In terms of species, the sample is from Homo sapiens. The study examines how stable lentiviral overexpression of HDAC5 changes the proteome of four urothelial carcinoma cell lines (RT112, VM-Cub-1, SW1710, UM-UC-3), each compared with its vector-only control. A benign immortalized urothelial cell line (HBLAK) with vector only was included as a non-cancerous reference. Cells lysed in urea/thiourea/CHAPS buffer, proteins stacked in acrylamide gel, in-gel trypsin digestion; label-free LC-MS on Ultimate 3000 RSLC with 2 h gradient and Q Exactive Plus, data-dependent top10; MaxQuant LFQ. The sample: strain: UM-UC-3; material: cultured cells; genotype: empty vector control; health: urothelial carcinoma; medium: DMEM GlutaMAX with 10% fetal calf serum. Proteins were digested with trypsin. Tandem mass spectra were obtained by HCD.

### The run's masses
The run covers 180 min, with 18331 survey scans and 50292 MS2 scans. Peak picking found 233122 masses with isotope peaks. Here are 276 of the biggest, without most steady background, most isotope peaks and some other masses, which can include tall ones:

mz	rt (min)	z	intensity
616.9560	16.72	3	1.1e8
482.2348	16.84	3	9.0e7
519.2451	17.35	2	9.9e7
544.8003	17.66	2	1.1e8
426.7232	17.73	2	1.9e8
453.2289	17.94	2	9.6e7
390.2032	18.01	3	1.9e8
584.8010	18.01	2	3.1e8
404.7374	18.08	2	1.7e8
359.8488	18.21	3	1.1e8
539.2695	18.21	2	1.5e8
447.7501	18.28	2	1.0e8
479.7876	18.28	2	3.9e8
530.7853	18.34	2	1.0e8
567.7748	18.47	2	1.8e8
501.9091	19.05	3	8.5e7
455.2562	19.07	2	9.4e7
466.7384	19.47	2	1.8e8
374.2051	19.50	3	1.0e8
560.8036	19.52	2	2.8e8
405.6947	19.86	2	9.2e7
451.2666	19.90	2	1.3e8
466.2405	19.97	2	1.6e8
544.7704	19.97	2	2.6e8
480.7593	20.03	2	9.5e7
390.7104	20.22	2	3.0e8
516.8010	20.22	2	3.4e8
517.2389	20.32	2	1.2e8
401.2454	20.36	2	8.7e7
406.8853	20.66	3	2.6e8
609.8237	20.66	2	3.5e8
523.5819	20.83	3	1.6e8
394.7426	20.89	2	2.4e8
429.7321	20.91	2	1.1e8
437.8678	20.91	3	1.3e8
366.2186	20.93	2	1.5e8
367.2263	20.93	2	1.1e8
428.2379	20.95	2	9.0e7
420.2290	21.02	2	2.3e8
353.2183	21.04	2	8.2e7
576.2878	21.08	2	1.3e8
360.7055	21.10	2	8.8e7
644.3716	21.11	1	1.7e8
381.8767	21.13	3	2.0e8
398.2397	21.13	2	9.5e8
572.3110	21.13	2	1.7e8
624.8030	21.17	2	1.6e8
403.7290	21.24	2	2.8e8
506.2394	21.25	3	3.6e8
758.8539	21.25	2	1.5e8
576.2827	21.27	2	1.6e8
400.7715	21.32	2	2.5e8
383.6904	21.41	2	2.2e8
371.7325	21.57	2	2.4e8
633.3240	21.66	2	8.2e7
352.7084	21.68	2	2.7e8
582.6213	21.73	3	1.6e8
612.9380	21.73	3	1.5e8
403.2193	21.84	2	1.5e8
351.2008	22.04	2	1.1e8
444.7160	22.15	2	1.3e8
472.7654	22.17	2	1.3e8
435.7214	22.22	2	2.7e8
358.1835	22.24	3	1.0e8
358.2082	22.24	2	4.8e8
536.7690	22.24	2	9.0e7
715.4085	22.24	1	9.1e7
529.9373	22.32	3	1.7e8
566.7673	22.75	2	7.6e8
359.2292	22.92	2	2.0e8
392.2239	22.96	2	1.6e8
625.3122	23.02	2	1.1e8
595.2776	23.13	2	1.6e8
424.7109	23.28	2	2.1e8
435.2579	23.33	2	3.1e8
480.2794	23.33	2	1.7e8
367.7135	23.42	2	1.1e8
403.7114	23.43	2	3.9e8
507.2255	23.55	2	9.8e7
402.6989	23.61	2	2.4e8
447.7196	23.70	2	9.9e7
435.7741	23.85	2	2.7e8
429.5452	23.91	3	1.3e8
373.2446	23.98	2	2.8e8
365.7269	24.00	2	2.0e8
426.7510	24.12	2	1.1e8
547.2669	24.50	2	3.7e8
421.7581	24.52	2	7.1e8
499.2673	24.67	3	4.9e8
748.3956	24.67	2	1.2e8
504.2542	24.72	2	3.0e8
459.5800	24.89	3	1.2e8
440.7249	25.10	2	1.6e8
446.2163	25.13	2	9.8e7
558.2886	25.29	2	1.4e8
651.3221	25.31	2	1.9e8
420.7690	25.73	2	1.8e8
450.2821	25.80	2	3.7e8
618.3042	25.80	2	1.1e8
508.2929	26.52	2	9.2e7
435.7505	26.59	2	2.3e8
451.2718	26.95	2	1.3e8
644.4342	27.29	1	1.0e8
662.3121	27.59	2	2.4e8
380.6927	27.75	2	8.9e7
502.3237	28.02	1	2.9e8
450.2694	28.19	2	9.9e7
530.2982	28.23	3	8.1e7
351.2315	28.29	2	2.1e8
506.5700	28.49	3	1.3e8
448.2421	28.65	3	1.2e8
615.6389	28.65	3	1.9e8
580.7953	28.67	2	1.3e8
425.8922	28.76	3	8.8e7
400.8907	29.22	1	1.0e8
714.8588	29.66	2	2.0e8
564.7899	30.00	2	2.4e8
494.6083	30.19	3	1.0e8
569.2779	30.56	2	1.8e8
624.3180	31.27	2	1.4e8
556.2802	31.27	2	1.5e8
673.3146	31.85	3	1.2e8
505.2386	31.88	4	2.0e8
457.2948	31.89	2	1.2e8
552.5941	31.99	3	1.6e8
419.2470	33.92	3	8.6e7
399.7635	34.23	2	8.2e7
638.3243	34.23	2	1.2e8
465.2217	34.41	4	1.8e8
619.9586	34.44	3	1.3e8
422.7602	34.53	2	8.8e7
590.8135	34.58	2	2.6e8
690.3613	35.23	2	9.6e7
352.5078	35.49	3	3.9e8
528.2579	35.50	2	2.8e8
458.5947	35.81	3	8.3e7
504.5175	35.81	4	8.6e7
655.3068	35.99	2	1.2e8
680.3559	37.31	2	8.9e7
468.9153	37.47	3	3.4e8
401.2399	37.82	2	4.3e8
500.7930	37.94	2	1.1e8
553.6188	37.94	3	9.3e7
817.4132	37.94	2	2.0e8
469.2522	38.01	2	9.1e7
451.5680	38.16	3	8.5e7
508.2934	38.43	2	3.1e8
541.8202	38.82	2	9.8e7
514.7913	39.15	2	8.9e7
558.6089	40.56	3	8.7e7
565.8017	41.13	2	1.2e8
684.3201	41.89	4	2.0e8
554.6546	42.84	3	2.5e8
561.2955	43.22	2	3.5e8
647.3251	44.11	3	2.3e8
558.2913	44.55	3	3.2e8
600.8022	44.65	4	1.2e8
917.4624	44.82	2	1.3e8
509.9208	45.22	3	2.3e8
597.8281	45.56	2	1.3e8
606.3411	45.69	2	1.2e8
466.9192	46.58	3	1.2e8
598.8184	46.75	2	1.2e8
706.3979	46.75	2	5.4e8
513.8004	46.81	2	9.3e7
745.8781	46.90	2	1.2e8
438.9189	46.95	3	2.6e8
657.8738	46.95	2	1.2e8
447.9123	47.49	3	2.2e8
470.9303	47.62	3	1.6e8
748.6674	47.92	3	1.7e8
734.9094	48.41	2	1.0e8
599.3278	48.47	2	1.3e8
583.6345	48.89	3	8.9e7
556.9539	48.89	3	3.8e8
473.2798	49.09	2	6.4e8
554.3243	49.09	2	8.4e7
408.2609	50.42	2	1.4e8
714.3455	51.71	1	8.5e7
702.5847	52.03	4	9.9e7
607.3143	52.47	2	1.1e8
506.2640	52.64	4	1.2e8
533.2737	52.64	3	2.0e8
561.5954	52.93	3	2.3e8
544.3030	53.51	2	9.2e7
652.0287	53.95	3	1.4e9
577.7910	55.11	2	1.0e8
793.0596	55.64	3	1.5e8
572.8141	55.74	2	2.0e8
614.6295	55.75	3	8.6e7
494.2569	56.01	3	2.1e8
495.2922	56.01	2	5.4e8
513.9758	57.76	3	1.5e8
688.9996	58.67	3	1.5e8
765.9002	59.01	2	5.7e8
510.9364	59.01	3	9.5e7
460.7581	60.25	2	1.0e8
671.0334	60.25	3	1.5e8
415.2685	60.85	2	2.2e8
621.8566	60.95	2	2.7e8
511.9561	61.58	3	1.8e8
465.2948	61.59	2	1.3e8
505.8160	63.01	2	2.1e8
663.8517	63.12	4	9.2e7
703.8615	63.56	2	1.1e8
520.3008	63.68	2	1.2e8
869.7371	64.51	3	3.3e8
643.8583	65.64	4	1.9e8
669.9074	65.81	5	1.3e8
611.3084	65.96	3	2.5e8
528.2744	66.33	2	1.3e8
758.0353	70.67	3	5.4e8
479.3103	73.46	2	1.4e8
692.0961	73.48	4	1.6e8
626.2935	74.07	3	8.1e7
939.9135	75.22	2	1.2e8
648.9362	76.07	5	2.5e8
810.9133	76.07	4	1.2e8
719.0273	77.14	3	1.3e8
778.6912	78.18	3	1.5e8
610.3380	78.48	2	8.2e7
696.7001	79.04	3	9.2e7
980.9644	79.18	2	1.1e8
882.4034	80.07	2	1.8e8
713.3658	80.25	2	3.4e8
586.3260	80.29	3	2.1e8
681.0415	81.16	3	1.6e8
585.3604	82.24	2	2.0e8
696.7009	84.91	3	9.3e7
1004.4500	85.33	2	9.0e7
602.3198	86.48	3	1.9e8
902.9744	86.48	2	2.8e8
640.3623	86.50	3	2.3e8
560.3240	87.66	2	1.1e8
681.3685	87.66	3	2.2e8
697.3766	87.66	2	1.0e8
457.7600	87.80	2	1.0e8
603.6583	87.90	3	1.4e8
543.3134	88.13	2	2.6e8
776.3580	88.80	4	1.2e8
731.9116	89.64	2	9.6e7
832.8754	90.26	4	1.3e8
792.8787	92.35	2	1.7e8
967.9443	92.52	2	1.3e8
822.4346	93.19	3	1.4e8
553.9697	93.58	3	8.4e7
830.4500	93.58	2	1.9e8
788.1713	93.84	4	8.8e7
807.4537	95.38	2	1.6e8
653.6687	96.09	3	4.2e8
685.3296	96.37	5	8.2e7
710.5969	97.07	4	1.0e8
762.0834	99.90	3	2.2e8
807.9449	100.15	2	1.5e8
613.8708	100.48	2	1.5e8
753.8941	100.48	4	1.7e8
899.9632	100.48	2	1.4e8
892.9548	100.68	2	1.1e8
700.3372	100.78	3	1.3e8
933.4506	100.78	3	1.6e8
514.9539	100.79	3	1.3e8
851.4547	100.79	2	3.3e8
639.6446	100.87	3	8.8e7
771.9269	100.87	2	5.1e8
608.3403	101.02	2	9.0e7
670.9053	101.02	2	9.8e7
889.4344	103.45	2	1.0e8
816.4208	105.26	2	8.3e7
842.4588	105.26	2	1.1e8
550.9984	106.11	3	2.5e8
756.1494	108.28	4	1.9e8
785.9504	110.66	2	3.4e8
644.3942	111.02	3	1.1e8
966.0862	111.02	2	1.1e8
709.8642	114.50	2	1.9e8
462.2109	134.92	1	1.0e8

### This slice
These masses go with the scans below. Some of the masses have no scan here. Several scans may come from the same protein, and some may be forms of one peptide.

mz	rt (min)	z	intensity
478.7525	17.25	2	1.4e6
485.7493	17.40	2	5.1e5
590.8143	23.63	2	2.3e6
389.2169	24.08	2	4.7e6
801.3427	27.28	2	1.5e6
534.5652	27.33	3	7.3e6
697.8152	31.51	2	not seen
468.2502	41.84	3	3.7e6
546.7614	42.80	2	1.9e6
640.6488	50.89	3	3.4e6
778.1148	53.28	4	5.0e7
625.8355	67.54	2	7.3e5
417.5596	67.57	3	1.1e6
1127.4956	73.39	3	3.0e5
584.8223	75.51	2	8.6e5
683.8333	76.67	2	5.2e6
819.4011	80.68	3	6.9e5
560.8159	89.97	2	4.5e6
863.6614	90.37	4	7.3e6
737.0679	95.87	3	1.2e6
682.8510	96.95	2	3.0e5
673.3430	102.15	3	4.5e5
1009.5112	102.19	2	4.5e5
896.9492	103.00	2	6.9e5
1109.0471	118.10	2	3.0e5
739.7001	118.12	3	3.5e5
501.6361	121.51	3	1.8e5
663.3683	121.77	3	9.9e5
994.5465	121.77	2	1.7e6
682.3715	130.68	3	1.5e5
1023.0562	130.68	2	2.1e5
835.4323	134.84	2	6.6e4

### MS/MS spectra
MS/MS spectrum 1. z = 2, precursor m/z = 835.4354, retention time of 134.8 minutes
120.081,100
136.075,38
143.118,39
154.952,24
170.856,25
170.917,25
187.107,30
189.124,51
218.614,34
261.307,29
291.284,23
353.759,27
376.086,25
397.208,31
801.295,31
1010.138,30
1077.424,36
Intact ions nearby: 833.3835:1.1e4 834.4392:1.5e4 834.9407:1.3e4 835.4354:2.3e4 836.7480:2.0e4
Interpretation: unassigned

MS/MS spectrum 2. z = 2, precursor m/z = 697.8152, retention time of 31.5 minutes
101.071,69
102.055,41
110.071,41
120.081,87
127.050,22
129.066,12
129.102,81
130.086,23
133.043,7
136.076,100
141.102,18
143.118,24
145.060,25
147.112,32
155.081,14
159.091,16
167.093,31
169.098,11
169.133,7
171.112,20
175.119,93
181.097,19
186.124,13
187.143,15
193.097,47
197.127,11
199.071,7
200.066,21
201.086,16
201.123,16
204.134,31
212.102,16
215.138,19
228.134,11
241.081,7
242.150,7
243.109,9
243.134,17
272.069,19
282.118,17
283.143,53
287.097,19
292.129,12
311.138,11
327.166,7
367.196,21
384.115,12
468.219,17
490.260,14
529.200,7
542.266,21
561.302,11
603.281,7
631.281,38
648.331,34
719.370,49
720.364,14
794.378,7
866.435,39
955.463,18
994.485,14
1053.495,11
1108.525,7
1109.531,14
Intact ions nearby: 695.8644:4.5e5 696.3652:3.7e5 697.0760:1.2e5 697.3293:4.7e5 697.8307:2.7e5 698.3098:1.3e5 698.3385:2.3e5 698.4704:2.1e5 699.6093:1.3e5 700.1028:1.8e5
Interpretation: [Carbamidomethyl]-DNNQFASASLDR
Reliability: 65%
Fragment ions: 101.071 (immonium Q), 120.081 (immonium F), 145.060 (a1), 175.119 (y1), 287.097 (b2), 384.115 (b3-17), 490.260 (y4), 529.200 (b4), 561.302 (y5), 603.281 (y11-17^2), 648.331 (y6), 719.370 (y7), 866.435 (y8), 994.485 (y9), 1108.525 (y10)

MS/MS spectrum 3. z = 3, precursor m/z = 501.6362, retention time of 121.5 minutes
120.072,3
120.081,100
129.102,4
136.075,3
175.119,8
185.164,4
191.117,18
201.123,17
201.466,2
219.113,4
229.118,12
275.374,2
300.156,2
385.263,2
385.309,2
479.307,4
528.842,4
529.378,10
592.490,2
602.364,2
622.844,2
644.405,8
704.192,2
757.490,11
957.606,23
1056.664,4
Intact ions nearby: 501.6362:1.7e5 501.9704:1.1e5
Interpretation: FADIVSILDKLIR
Reliability: 99%
Fragment ions: 120.081 (immonium F), 175.119 (y1), 191.117 (a2), 201.123 (internal SI), 219.113 (b2), 229.118 (internal DI), 300.156 (internal ADI), 479.307 (y8^2), 528.842 (y9^2), 529.378 (y4), 644.405 (y5), 757.490 (y6), 957.606 (y8), 1056.664 (y9)

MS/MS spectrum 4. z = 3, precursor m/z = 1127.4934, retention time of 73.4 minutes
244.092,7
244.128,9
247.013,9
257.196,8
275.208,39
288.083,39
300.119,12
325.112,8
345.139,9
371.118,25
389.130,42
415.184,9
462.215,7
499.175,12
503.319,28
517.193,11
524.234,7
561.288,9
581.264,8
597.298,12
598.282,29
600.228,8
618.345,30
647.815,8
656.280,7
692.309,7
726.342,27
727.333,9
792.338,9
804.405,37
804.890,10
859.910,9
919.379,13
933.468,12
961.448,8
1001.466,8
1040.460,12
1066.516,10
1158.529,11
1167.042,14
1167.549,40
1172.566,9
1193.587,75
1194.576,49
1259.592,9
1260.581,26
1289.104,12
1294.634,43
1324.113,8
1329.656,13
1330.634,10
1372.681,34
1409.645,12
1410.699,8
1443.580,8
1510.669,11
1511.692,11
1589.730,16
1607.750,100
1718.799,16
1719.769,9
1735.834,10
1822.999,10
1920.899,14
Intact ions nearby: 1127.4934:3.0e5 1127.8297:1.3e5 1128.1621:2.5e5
Interpretation: DGDTQTDAGGEPDSLGQQPTDTPYEWDLDKK picked at isotope +1
Reliability: 50%
Competing matches: DGDTQTDAGGEPDSLGQ[Deamidated]QPTDTPYEWDLDKK - 20%; DGDTQTDAGGEPDSLGQQ[Deamidated]PTDTPYEWDLDKK - 10%
Fragment ions (best match): 244.092 (internal DAG), 244.128 (internal DK), 257.196 (y2-18), 275.208 (y2), 288.083 (b3), 300.119 (internal PDS), 345.139 (internal DTQ), 371.118 (b4-18), 389.130 (b4), 415.184 (internal PTDT), 499.175 (b5-18), 503.319 (y4), 517.193 (b5), 597.298 (y9^2), 598.282 (internal PDSLGQ), 600.228 (b6-18), 618.345 (y5), 647.815 (y10^2), 859.910 (y14-17^2), 933.468 (y7), 1158.529 (y20-17^2), 1167.042 (y20^2), 1167.549 (y20^2 iso1), 1193.587 (y9), 1294.634 (y10), 1324.113 (y24^2), 1409.645 (y11), 1589.730 (y13-18), 1607.750 (y13), 1718.799 (y14-17), 1735.834 (y14), 1920.899 (y16)

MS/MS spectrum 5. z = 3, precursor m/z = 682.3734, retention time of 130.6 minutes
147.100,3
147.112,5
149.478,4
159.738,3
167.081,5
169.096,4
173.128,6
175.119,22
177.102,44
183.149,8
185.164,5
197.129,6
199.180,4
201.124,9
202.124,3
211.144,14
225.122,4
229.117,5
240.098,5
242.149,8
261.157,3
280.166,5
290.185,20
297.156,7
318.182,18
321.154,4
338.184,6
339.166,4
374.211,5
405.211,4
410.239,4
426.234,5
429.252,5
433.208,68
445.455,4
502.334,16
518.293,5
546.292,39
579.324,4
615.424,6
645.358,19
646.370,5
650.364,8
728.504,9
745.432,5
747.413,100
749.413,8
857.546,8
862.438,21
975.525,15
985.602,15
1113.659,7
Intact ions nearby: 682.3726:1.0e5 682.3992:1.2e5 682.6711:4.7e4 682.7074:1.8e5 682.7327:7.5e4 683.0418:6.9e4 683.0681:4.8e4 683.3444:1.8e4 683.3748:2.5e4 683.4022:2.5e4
Interpretation: [Carbamidomethyl]-FLDLVPSLQLDPAQIYR
Reliability: 75%
Fragment ions: 169.096 (internal PA), 173.128 (internal SL-28), 175.119 (y1), 177.102 (a1), 197.129 (internal VP), 201.124 (internal SL), 229.117 (internal LD), 242.149 (internal LQ), 290.185 (a2), 297.156 (internal PAQ), 318.182 (b2), 321.154 (y2-17), 338.184 (y2), 374.211 (y6^2), 405.211 (a3), 410.239 (internal PAQI), 426.234 (internal PSLQ), 433.208 (b3), 518.293 (a4), 546.292 (b4), 579.324 (y4), 645.358 (b5), 650.364 (y5), 747.413 (y6), 862.438 (y7), 975.525 (y8)

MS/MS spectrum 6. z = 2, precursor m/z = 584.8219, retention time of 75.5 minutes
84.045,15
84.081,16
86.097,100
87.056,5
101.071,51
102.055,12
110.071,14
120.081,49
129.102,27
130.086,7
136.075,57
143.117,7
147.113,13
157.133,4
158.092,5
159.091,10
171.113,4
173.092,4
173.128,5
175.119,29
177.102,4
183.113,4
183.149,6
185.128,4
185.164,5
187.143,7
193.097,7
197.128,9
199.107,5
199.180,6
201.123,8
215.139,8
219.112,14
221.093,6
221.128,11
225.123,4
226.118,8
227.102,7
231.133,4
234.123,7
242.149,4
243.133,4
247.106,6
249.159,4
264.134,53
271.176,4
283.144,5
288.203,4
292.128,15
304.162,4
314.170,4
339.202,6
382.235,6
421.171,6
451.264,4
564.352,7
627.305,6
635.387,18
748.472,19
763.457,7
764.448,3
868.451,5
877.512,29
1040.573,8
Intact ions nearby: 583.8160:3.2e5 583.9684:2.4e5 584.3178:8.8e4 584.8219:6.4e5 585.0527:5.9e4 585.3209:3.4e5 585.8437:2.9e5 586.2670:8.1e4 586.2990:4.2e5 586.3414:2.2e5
Interpretation: [Carbamidomethyl]-AYELALYLR
Reliability: 85%
Fragment ions: 84.045 (immonium E-18), 86.097 (immonium L/I), 101.071 (a1), 102.055 (immonium E), 136.075 (immonium Y), 157.133 (internal LA-28), 158.092 (y1-17), 175.119 (y1), 185.128 (internal LA), 215.139 (internal EL-28), 225.123 (internal EL-18), 243.133 (internal EL), 264.134 (a2), 271.176 (y2-17), 288.203 (y2), 292.128 (b2), 314.170 (internal ELA), 421.171 (b3), 451.264 (y3), 564.352 (y4), 635.387 (y5), 748.472 (y6), 877.512 (y7), 1040.573 (y8)

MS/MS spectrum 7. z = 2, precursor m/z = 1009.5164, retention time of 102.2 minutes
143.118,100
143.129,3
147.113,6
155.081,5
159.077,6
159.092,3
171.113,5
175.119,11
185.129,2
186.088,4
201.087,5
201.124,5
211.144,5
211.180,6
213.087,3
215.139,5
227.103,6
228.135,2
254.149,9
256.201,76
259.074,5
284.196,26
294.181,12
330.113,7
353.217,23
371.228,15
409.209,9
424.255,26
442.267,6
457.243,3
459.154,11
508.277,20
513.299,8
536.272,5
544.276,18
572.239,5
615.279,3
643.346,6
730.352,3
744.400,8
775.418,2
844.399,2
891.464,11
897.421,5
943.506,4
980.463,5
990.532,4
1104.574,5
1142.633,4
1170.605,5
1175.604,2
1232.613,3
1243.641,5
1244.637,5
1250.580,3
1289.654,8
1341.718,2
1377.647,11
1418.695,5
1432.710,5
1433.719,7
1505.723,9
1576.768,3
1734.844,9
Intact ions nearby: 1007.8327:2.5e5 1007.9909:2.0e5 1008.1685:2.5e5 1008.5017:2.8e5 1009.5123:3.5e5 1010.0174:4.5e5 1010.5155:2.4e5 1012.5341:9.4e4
Interpretation: [Carbamidomethyl]-IISAASEGGANVFTVSYFK
Reliability: 90%
Fragment ions: 143.118 (a1), 147.113 (y1), 159.077 (internal SA), 171.113 (b1), 186.088 (internal AN), 201.124 (internal IS), 256.201 (a2), 284.196 (b2), 294.181 (y2), 353.217 (b3-18), 371.228 (b3), 424.255 (b4-18), 442.267 (b4), 457.243 (y3), 513.299 (b5), 544.276 (y4), 643.346 (y5), 744.400 (y6), 891.464 (y7), 990.532 (y8), 1104.574 (y9), 1175.604 (y10), 1232.613 (y11), 1289.654 (y12), 1418.695 (y13), 1505.723 (y14), 1576.768 (y15), 1734.844 (y17)

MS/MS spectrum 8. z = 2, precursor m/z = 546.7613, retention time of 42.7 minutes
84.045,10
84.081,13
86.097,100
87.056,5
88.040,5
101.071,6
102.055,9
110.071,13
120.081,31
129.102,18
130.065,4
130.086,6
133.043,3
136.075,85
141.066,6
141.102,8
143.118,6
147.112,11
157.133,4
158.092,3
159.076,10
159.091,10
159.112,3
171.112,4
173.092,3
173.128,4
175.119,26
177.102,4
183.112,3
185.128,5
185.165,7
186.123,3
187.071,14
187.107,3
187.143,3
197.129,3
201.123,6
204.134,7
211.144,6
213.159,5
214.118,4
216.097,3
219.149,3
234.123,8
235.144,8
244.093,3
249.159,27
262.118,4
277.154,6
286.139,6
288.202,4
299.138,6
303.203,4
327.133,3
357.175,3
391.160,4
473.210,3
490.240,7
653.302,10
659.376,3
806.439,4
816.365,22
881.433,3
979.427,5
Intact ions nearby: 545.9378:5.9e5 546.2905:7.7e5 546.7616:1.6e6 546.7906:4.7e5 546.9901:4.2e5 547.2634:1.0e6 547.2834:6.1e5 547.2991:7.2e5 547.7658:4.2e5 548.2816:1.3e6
Interpretation: LYYYWER
Reliability: 99%
Fragment ions: 84.045 (immonium E-18), 86.097 (immonium L/I), 102.055 (immonium E), 136.075 (immonium Y), 158.092 (y1-17), 159.091 (immonium W), 175.119 (y1), 249.159 (a2), 277.154 (b2), 299.138 (internal YY-28), 327.133 (internal YY), 473.210 (y3-17), 490.240 (y3), 653.302 (y4), 816.365 (y5), 979.427 (y6)

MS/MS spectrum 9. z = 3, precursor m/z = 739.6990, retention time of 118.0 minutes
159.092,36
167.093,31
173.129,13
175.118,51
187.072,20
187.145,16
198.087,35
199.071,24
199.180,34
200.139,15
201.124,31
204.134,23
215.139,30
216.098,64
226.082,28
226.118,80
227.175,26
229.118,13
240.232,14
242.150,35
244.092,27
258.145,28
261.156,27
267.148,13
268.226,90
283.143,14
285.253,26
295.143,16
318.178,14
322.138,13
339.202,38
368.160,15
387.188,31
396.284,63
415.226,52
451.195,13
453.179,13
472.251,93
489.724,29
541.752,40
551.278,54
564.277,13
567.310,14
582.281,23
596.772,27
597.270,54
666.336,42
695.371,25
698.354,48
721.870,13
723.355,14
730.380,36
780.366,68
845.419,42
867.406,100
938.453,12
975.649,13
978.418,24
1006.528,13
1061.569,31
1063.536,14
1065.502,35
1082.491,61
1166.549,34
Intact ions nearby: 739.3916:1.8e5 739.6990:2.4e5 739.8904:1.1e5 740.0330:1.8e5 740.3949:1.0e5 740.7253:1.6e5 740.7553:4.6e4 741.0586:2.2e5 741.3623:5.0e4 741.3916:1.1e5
Interpretation: ENPQLLDAGITGYFFFQEK
Reliability: 99%
Fragment ions: 216.098 (a2), 226.082 (b2-18), 242.150 (internal AGI), 244.092 (b2), 258.145 (y2-18), 322.138 (internal TGY), 339.202 (internal PQL), 368.160 (internal GYF), 387.188 (y3-17), 451.195 (b4-18), 551.278 (y4), 564.277 (b5-18), 567.310 (internal PQLLD), 582.281 (b5), 695.371 (b6), 698.354 (y5), 845.419 (y6), 938.453 (b9), 1065.502 (y8), 1166.549 (y9)

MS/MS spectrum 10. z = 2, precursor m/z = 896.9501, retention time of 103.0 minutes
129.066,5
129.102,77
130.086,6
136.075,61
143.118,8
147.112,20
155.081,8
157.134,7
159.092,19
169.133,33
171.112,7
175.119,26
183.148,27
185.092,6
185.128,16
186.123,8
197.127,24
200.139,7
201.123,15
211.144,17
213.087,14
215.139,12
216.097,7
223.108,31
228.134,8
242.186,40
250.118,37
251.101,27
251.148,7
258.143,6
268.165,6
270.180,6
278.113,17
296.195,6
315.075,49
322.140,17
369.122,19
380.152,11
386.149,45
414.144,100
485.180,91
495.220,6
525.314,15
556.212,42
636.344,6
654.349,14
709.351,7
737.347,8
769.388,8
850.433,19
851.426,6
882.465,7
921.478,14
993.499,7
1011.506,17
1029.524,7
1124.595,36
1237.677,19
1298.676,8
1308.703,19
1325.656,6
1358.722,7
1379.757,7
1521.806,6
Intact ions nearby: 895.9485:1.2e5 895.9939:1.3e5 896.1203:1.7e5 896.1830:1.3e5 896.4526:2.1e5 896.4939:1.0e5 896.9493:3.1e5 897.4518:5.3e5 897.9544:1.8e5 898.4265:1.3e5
Interpretation: C[Pyro-carbamidomethyl]GNVAAILELDEHLQK
Reliability: 70%
Fragment ions: 129.102 (y1-18), 130.086 (y1-17), 147.112 (y1), 258.143 (y2-17), 315.075 (b3), 386.149 (a4), 414.144 (b4), 485.180 (b5), 495.220 (internal LDEH), 525.314 (y4), 556.212 (b6), 636.344 (y5-18), 654.349 (y5), 769.388 (y6), 882.465 (y7), 993.499 (y8-18), 1011.506 (y8), 1124.595 (y9), 1237.677 (y10), 1308.703 (y11), 1379.757 (y12)

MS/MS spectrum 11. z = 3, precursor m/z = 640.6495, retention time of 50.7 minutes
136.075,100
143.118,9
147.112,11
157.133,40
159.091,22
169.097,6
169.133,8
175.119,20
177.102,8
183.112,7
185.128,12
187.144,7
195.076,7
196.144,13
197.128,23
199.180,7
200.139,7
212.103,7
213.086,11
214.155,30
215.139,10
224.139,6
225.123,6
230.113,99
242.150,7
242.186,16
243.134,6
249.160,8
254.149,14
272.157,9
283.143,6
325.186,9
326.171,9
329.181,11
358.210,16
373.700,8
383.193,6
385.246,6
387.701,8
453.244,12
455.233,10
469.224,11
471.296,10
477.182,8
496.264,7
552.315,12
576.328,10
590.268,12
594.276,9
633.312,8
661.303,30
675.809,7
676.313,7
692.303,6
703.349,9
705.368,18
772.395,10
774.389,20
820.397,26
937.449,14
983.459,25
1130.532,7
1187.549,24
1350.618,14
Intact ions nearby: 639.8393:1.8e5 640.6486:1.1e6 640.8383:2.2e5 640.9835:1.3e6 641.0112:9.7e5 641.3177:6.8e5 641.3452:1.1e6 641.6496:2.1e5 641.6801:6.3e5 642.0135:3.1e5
Interpretation: QITQVYGFYDEC[Carbamidomethyl]LRK
Reliability: 99%
Fragment ions: 136.075 (immonium Y), 147.112 (y1), 200.139 (y3-17^2), 214.155 (a2), 224.139 (b2-18), 225.123 (b2-17), 242.150 (b2), 325.186 (b3-18), 326.171 (b3-17), 329.181 (internal TQV), 453.244 (b4-18), 552.315 (b5-18), 576.328 (y4), 594.276 (y9^2), 675.809 (y10^2), 676.313 (y10^2 iso1), 705.368 (y5), 772.395 (b7-18), 820.397 (y6), 983.459 (y7), 1130.532 (y8), 1187.549 (y9), 1350.618 (y10)

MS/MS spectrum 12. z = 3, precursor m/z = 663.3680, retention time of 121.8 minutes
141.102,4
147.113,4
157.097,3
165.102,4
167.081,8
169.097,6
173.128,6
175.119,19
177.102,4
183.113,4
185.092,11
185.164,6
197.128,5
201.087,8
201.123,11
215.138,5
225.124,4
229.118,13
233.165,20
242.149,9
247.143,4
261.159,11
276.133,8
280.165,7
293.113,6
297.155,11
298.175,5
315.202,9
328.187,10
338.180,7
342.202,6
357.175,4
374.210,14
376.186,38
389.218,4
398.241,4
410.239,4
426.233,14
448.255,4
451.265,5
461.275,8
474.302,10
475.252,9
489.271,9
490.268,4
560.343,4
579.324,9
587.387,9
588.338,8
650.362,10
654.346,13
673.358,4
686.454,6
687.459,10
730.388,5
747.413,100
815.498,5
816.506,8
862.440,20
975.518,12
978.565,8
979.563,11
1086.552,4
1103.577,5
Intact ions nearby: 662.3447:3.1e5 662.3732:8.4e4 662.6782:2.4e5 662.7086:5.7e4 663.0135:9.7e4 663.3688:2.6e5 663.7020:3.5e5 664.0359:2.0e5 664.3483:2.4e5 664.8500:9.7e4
Interpretation: FLDLVPSLQLDPAQIYR
Reliability: 99%
Fragment ions: 141.102 (internal PA-28), 157.097 (internal PS-28), 167.081 (internal PS-18), 169.097 (internal PA), 173.128 (internal SL-28), 175.119 (y1), 183.113 (internal SL-18), 185.092 (internal PS), 197.128 (internal VP), 201.123 (internal SL), 229.118 (internal LD), 233.165 (a2), 242.149 (internal LQ), 261.159 (b2), 280.165 (internal PSL-18), 297.155 (internal PAQ), 298.175 (internal PSL), 328.187 (internal DLV), 338.180 (y2), 342.202 (internal LDL), 357.175 (internal QLD), 374.210 (y6^2), 376.186 (b3), 410.239 (internal PAQI), 426.233 (internal PSLQ), 451.265 (y3), 461.275 (a4), 489.271 (b4), 560.343 (a5), 579.324 (y4), 588.338 (b5), 650.362 (y5), 654.346 (internal PSLQLD), 730.388 (y6-17), 747.413 (y6), 862.440 (y7), 975.518 (y8), 1086.552 (y9-17), 1103.577 (y9)

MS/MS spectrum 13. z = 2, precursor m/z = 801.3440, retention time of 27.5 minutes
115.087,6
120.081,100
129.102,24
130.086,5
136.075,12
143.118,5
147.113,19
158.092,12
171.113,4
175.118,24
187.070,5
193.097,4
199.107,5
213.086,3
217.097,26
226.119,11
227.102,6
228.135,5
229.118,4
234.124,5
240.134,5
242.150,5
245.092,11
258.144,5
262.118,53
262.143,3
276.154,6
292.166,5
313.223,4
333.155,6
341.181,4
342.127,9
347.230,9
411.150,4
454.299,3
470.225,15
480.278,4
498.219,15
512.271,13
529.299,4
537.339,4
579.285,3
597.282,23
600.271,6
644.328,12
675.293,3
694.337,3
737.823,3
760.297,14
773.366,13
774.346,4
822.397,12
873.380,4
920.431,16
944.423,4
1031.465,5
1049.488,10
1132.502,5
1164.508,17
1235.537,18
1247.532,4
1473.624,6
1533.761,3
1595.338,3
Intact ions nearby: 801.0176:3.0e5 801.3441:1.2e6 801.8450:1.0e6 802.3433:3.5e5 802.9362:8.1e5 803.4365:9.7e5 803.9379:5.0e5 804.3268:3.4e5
Interpretation: QPEDSTAIC[Carbamidomethyl]QC[Carbamidomethyl]HR
Reliability: 90%
Fragment ions: 158.092 (y1-17), 175.118 (y1), 226.119 (b2), 600.271 (y4), 760.297 (y5), 873.380 (y6), 944.423 (y7), 1132.502 (y9), 1247.532 (y10), 1473.624 (y12)

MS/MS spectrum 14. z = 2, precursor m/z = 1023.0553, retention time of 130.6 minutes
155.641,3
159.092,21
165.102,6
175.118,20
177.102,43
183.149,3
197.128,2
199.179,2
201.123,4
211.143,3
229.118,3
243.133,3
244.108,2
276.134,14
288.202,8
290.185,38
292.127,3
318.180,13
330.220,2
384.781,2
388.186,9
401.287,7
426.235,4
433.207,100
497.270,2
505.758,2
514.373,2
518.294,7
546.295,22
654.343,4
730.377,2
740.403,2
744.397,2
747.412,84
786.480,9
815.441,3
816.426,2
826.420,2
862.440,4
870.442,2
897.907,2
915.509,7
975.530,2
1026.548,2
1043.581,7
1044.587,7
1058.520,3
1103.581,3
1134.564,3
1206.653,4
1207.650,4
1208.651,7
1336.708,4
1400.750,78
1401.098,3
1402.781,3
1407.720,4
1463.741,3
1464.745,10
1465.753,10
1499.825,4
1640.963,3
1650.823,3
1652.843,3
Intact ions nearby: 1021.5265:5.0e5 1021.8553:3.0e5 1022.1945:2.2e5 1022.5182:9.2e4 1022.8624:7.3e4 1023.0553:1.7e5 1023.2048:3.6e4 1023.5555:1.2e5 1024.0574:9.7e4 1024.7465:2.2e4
Against scan 12, the neutral mass is about 57.01 Da heavier. The peaks in common include scan 12's y1, y6, y7, y8 and y9. Moved by the same mass: scan 12's b2 to 318.180, b3 to 433.207, b4 to 546.295.
Interpretation: [Carbamidomethyl]-FLDLVPSLQLDPAQIYR
Reliability: 75%
Fragment ions: 175.118 (y1), 177.102 (a1), 197.128 (internal VP), 201.123 (internal SL), 229.118 (internal LD), 290.185 (a2), 318.180 (b2), 426.235 (internal PSLQ), 433.207 (b3), 518.294 (a4), 546.295 (b4), 654.343 (internal PSLQLD), 747.412 (y6), 862.440 (y7), 975.530 (y8), 1103.581 (y9), 1400.750 (y12), 1499.825 (y13)

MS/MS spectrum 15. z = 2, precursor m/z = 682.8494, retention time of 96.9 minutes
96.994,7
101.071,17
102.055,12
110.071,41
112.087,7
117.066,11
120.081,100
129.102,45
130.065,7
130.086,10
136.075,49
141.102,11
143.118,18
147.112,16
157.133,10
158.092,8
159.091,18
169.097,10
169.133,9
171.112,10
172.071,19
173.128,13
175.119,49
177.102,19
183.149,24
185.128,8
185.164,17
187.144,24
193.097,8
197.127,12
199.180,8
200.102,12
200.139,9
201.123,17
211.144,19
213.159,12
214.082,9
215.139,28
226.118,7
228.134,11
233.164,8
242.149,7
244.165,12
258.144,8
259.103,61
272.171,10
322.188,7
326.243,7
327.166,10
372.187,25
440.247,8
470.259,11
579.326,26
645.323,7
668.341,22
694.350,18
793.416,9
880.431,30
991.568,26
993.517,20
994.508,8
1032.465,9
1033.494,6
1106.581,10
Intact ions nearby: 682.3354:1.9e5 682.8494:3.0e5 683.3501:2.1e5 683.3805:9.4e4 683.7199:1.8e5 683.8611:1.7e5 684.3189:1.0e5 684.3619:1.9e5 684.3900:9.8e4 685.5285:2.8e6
Interpretation: [Carbamidomethyl]-SNLLWDTGVFR
Reliability: 65%
Fragment ions: 112.087 (immonium R-17), 117.066 (a1), 120.081 (immonium F), 158.092 (y1-17), 159.091 (immonium W), 175.119 (y1), 258.144 (internal TGV), 259.103 (b2), 322.188 (y2), 372.187 (b3), 579.326 (y5), 694.350 (y6), 880.431 (y7), 993.517 (y8)

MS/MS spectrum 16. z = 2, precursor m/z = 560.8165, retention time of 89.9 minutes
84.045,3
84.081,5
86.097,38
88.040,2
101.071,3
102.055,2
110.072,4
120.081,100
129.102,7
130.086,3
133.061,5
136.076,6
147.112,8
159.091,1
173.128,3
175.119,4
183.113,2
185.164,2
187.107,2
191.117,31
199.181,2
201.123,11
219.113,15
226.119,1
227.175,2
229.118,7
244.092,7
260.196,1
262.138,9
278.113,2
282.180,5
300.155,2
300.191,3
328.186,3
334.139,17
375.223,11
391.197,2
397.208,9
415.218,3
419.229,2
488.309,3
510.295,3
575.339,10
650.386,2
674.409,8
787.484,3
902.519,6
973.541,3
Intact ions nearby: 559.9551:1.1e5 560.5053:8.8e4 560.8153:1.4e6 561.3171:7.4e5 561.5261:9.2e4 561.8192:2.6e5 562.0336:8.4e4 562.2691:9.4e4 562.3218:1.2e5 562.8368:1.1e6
Against scan 3, the neutral mass is about 382.27 Da lighter. Shared peaks include scan 3's b2. Shifted by that mass: that scan's y4 to 147.112 (y1 here), y5 to 262.138 (y2 here), y6 to 375.223 (y3 here), y8 to 575.339 (y5 here), y9 to 674.409 (y6 here).
Interpretation: FADIVSILDK
Reliability: 99%
Fragment ions: 84.081 (immonium K-17), 86.097 (immonium L/I), 88.040 (immonium D), 120.081 (immonium F), 129.102 (y1-18), 130.086 (y1-17), 147.112 (y1), 173.128 (internal SI-28), 183.113 (internal SI-18), 187.107 (internal VS), 191.117 (a2), 199.181 (internal IL-28), 201.123 (internal SI), 219.113 (b2), 227.175 (internal IL), 229.118 (internal DI), 262.138 (y2), 282.180 (internal IVS-18), 300.155 (internal ADI), 300.191 (internal IVS), 328.186 (internal DIV), 334.139 (b3), 375.223 (y3), 415.218 (internal DIVS), 488.309 (y4), 575.339 (y5), 674.409 (y6), 787.484 (y7), 902.519 (y8)

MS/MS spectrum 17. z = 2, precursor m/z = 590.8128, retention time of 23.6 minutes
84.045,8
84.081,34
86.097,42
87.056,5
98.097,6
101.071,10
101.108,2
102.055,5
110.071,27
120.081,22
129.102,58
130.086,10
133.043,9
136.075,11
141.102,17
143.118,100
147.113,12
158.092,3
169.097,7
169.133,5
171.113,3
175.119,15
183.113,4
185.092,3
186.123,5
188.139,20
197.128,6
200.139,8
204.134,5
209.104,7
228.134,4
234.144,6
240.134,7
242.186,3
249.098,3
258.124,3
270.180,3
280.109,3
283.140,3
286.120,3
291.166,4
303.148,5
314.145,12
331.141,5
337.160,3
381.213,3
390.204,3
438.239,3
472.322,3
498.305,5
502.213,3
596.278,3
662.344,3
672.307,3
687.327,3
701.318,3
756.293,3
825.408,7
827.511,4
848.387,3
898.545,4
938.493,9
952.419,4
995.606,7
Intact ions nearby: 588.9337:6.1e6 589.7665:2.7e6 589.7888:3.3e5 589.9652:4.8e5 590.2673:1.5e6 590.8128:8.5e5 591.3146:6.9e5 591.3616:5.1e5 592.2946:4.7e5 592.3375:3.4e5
Interpretation: K[Carbamidomethyl]SDVEAIFSK
Reliability: 20%
Competing matches: [Carbamidomethyl]-KSDVEAIFSK - 20%
The peaks do not settle the modification site.
Fragment ions (best match): 84.045 (immonium E-18), 84.081 (immonium K-17), 86.097 (immonium L/I), 101.108 (immonium K), 102.055 (immonium E), 120.081 (immonium F), 129.102 (y1-18), 130.086 (y1-17), 147.113 (y1), 234.144 (y2), 381.213 (y3), 687.327 (b6)

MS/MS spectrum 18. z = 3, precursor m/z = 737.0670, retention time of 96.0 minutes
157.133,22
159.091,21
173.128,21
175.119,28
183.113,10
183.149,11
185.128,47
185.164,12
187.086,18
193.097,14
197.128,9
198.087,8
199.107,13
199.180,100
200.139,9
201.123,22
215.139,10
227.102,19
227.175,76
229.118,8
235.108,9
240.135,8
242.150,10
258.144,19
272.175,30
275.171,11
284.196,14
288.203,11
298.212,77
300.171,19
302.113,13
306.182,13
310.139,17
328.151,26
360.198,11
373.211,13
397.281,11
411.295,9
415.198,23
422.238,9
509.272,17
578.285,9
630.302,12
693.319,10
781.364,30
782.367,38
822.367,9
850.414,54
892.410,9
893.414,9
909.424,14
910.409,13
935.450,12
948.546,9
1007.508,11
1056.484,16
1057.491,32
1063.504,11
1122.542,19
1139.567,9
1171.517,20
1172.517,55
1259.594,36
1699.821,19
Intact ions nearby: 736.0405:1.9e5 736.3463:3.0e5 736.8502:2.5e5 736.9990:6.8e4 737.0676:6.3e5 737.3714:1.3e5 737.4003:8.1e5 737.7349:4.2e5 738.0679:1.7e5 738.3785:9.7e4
Interpretation: ILALVPETIHDELQQSFQK
Reliability: 99%
Fragment ions: 199.180 (a2), 227.175 (b2), 258.144 (y2-17), 275.171 (y2), 284.196 (internal ALV), 298.212 (b3), 310.139 (internal PET-18), 328.151 (internal PET), 397.281 (internal LALV), 411.295 (b4), 422.238 (y3), 509.272 (y4), 630.302 (y10^2), 693.319 (internal PETIHD), 850.414 (y14^2), 1007.508 (y8), 1122.542 (y9), 1259.594 (y10), 1699.821 (y14)

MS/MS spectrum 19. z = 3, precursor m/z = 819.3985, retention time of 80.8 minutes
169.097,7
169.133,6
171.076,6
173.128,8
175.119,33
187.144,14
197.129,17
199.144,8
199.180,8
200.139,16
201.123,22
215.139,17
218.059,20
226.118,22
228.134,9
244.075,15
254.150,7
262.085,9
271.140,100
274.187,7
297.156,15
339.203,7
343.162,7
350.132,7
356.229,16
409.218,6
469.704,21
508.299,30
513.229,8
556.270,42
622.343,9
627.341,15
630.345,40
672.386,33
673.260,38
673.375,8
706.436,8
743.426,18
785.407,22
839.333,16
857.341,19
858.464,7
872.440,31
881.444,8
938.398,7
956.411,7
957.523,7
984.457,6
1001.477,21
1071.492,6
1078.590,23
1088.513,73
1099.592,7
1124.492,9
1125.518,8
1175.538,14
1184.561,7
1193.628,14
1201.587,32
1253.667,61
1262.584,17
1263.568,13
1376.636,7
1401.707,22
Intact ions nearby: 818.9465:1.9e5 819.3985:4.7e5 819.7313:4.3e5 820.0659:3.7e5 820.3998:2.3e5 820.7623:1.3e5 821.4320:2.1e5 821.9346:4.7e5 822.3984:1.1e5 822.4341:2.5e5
Interpretation: [Carbamidomethyl]-TPEQC[Carbamidomethyl]PSVVSLLSESYNPHVR
Reliability: 70%
Fragment ions: 175.119 (y1), 228.134 (a2), 274.187 (y2), 508.299 (y4), 513.229 (b4), 622.343 (y5), 673.260 (b5), 785.407 (y6), 839.333 (b7-18), 857.341 (b7), 872.440 (y7), 938.398 (b8-18), 956.411 (b8), 984.457 (y8-17), 1001.477 (y8), 1071.492 (y9-17), 1088.513 (y9), 1124.492 (b10-18), 1184.561 (y10-17), 1201.587 (y10), 1401.707 (y12)

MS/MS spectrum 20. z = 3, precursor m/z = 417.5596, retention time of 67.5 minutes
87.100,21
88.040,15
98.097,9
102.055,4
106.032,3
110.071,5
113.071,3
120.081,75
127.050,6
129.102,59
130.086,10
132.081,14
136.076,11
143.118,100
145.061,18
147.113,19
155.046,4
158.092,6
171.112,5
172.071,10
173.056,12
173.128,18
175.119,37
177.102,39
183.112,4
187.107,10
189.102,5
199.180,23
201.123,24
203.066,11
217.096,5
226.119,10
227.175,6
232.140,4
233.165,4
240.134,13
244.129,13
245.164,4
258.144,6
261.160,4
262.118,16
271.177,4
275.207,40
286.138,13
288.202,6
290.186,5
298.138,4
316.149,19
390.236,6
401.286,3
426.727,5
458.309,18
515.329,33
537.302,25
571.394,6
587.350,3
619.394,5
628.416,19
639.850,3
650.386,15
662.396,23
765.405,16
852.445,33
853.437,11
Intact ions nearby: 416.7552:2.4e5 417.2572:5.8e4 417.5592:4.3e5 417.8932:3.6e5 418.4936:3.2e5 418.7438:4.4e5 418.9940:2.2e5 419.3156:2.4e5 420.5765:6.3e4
Interpretation: DGIISDIFDKK
Reliability: 99%
Fragment ions: 88.040 (a1), 120.081 (immonium F), 129.102 (y1-18), 130.086 (y1-17), 145.061 (a2), 147.113 (y1), 155.046 (b2-18), 173.056 (b2), 187.107 (y3-17^2), 258.144 (a3), 275.207 (y2), 286.138 (b3), 298.138 (internal ISD-18), 316.149 (internal ISD), 390.236 (y3), 426.727 (y7^2), 537.302 (y4), 650.386 (y5), 852.445 (y7)

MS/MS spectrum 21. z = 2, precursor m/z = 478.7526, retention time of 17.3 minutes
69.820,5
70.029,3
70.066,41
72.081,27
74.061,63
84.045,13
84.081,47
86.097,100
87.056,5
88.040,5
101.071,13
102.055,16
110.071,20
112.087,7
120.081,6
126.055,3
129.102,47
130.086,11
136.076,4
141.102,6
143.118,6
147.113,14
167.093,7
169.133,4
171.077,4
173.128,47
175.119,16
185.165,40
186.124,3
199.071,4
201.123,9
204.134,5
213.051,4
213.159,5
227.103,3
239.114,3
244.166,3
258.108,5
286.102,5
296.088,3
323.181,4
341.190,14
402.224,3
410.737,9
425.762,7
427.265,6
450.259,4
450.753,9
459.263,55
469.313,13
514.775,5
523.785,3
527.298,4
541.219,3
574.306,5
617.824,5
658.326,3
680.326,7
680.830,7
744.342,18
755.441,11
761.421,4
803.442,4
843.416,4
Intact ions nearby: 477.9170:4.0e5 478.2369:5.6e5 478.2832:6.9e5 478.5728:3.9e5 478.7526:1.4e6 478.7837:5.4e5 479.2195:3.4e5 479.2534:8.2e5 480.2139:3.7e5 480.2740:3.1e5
Interpretation: IVGC[Carbamidomethyl]SVH[Carbamidomethyl]K
Reliability: 65%
Fragment ions: 72.081 (immonium V), 84.081 (immonium K-17), 86.097 (immonium L/I), 110.071 (immonium H), 129.102 (y1-18), 130.086 (y1-17), 147.113 (y1), 185.165 (a2), 213.159 (b2), 323.181 (y2-18), 341.190 (y2), 527.298 (y4), 541.219 (internal C[Carbamidomethyl]SVH[Carbamidomethyl]), 744.342 (y6), 843.416 (y7)

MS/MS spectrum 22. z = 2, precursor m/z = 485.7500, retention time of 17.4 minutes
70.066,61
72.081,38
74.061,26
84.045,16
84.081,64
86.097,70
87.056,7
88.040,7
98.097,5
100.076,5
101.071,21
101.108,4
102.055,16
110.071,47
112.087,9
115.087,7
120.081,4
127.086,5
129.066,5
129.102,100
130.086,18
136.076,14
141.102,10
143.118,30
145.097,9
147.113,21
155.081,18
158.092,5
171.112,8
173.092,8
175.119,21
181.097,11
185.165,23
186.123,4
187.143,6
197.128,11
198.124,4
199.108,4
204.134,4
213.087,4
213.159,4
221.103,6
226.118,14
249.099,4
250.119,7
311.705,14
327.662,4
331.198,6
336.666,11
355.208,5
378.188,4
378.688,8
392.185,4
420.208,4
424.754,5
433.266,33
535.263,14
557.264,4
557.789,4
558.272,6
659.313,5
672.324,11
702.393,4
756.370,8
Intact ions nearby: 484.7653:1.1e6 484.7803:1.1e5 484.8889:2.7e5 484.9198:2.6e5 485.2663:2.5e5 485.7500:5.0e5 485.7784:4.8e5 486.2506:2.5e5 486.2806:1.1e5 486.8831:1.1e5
Interpretation: LGQHSC[Carbamidomethyl]LR
Reliability: 95%
Fragment ions: 84.045 (immonium Q-17), 86.097 (immonium L/I), 101.071 (immonium Q), 110.071 (immonium H), 112.087 (immonium R-17), 143.118 (a2), 158.092 (y1-17), 171.112 (b2), 175.119 (y1), 327.662 (y5-18^2), 336.666 (y5^2), 392.185 (y6-17^2), 535.263 (y4), 672.324 (y5)

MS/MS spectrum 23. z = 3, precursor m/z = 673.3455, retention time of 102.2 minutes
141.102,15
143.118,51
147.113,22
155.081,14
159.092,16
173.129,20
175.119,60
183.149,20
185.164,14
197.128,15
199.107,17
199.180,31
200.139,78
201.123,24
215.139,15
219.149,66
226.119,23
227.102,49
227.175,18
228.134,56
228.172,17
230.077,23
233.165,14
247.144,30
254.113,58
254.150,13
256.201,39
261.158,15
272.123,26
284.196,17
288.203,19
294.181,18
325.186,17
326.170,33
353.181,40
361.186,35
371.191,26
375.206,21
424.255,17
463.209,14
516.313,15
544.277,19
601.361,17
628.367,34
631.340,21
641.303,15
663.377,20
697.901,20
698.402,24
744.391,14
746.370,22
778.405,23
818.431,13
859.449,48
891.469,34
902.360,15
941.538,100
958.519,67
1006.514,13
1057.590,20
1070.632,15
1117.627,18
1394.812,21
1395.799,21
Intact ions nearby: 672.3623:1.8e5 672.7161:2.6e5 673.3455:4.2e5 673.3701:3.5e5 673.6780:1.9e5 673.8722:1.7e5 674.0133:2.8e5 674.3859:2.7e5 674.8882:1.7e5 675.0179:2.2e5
Interpretation: [Carbamidomethyl]-IISAASEGGANVFTVSYFK
Reliability: 35%
Fragment ions: 143.118 (a1), 147.113 (y1), 256.201 (a2), 284.196 (b2), 294.181 (y2), 424.255 (b4-18), 544.277 (y4), 744.391 (y6)

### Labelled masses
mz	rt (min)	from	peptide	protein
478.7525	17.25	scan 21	IVGC[Carbamidomethyl]SVH[Carbamidomethyl]K (uncertain)	HNRNPC (or a close relative), if the peptide is right
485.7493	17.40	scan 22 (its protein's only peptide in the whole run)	LGQHSC[Carbamidomethyl]LR	ZNF330 (rests on one peptide)
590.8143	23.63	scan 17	K[Carbamidomethyl]SDVEAIFSK (only a guess)	HNRNPC (or a close relative), if the peptide is right
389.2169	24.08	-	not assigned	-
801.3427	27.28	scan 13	QPEDSTAIC[Carbamidomethyl]QC[Carbamidomethyl]HR	POGLUT3
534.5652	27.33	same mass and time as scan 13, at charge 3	QPEDSTAIC[Carbamidomethyl]QC[Carbamidomethyl]HR	POGLUT3
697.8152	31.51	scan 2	[Carbamidomethyl]-DNNQFASASLDR (uncertain)	COPB2, if the peptide is right
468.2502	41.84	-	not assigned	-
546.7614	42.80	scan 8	LYYYWER	APOBEC3B (or a close relative)
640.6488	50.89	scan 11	QITQVYGFYDEC[Carbamidomethyl]LRK	PPP4C (or a close relative)
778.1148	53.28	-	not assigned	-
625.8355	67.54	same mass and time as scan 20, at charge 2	DGIISDIFDKK	EIF2AK2
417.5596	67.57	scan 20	DGIISDIFDKK	EIF2AK2
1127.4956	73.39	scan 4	DGDTQTDAGGEPDSLGQQPTDTPYEWDLDKK picked at isotope +1 (uncertain)	HTATSF1, if the peptide is right
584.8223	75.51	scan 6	[Carbamidomethyl]-AYELALYLR	a variant or close relative of PFN2
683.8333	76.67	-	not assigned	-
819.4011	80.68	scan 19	[Carbamidomethyl]-TPEQC[Carbamidomethyl]PSVVSLLSESYNPHVR (uncertain)	PSMD1, if the peptide is right
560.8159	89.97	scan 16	FADIVSILDK	EPHA2
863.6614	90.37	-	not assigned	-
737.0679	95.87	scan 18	ILALVPETIHDELQQSFQK	PRIM1
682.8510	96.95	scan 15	[Carbamidomethyl]-SNLLWDTGVFR (uncertain)	APOBEC3B (or a close relative), if the peptide is right
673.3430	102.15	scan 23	[Carbamidomethyl]-IISAASEGGANVFTVSYFK (only a guess)	DARS1, if the peptide is right
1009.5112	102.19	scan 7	[Carbamidomethyl]-IISAASEGGANVFTVSYFK	DARS1
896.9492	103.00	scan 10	C[Pyro-carbamidomethyl]GNVAAILELDEHLQK (uncertain)	PPP4C, if the peptide is right
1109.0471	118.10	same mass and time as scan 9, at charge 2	ENPQLLDAGITGYFFFQEK	POGLUT3
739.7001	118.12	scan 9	ENPQLLDAGITGYFFFQEK	POGLUT3
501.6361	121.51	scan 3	FADIVSILDKLIR	EPHA2
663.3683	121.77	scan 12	FLDLVPSLQLDPAQIYR	APOBEC3B (or a close relative)
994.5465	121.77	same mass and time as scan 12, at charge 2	FLDLVPSLQLDPAQIYR	APOBEC3B (or a close relative)
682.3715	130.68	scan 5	[Carbamidomethyl]-FLDLVPSLQLDPAQIYR (uncertain)	APOBEC3B (or a close relative), if the peptide is right
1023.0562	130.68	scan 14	[Carbamidomethyl]-FLDLVPSLQLDPAQIYR (uncertain)	APOBEC3B (or a close relative), if the peptide is right
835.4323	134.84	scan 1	not assigned	-

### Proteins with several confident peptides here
- Scans 3 and 16: 2 peptides of Ephrin type-A receptor 2 (EPHA2, P29317). These scans cover residues 864-876 of its 976 residues.
- Scans 8 and 12: 2 peptides of DNA dC->dU-editing enzyme APOBEC-3B (APOBEC3B, Q9UH17). These scans cover residues 123-129 and 258-274 of its 382 residues. Each could also come from a close relative. Scans 5, 14 and 15 may belong here too.
- Scans 9 and 13: 2 peptides of Protein O-glucosyltransferase 3 (POGLUT3, Q7Z4H8). These scans cover residues 331-349 and 487-499 of its 507 residues.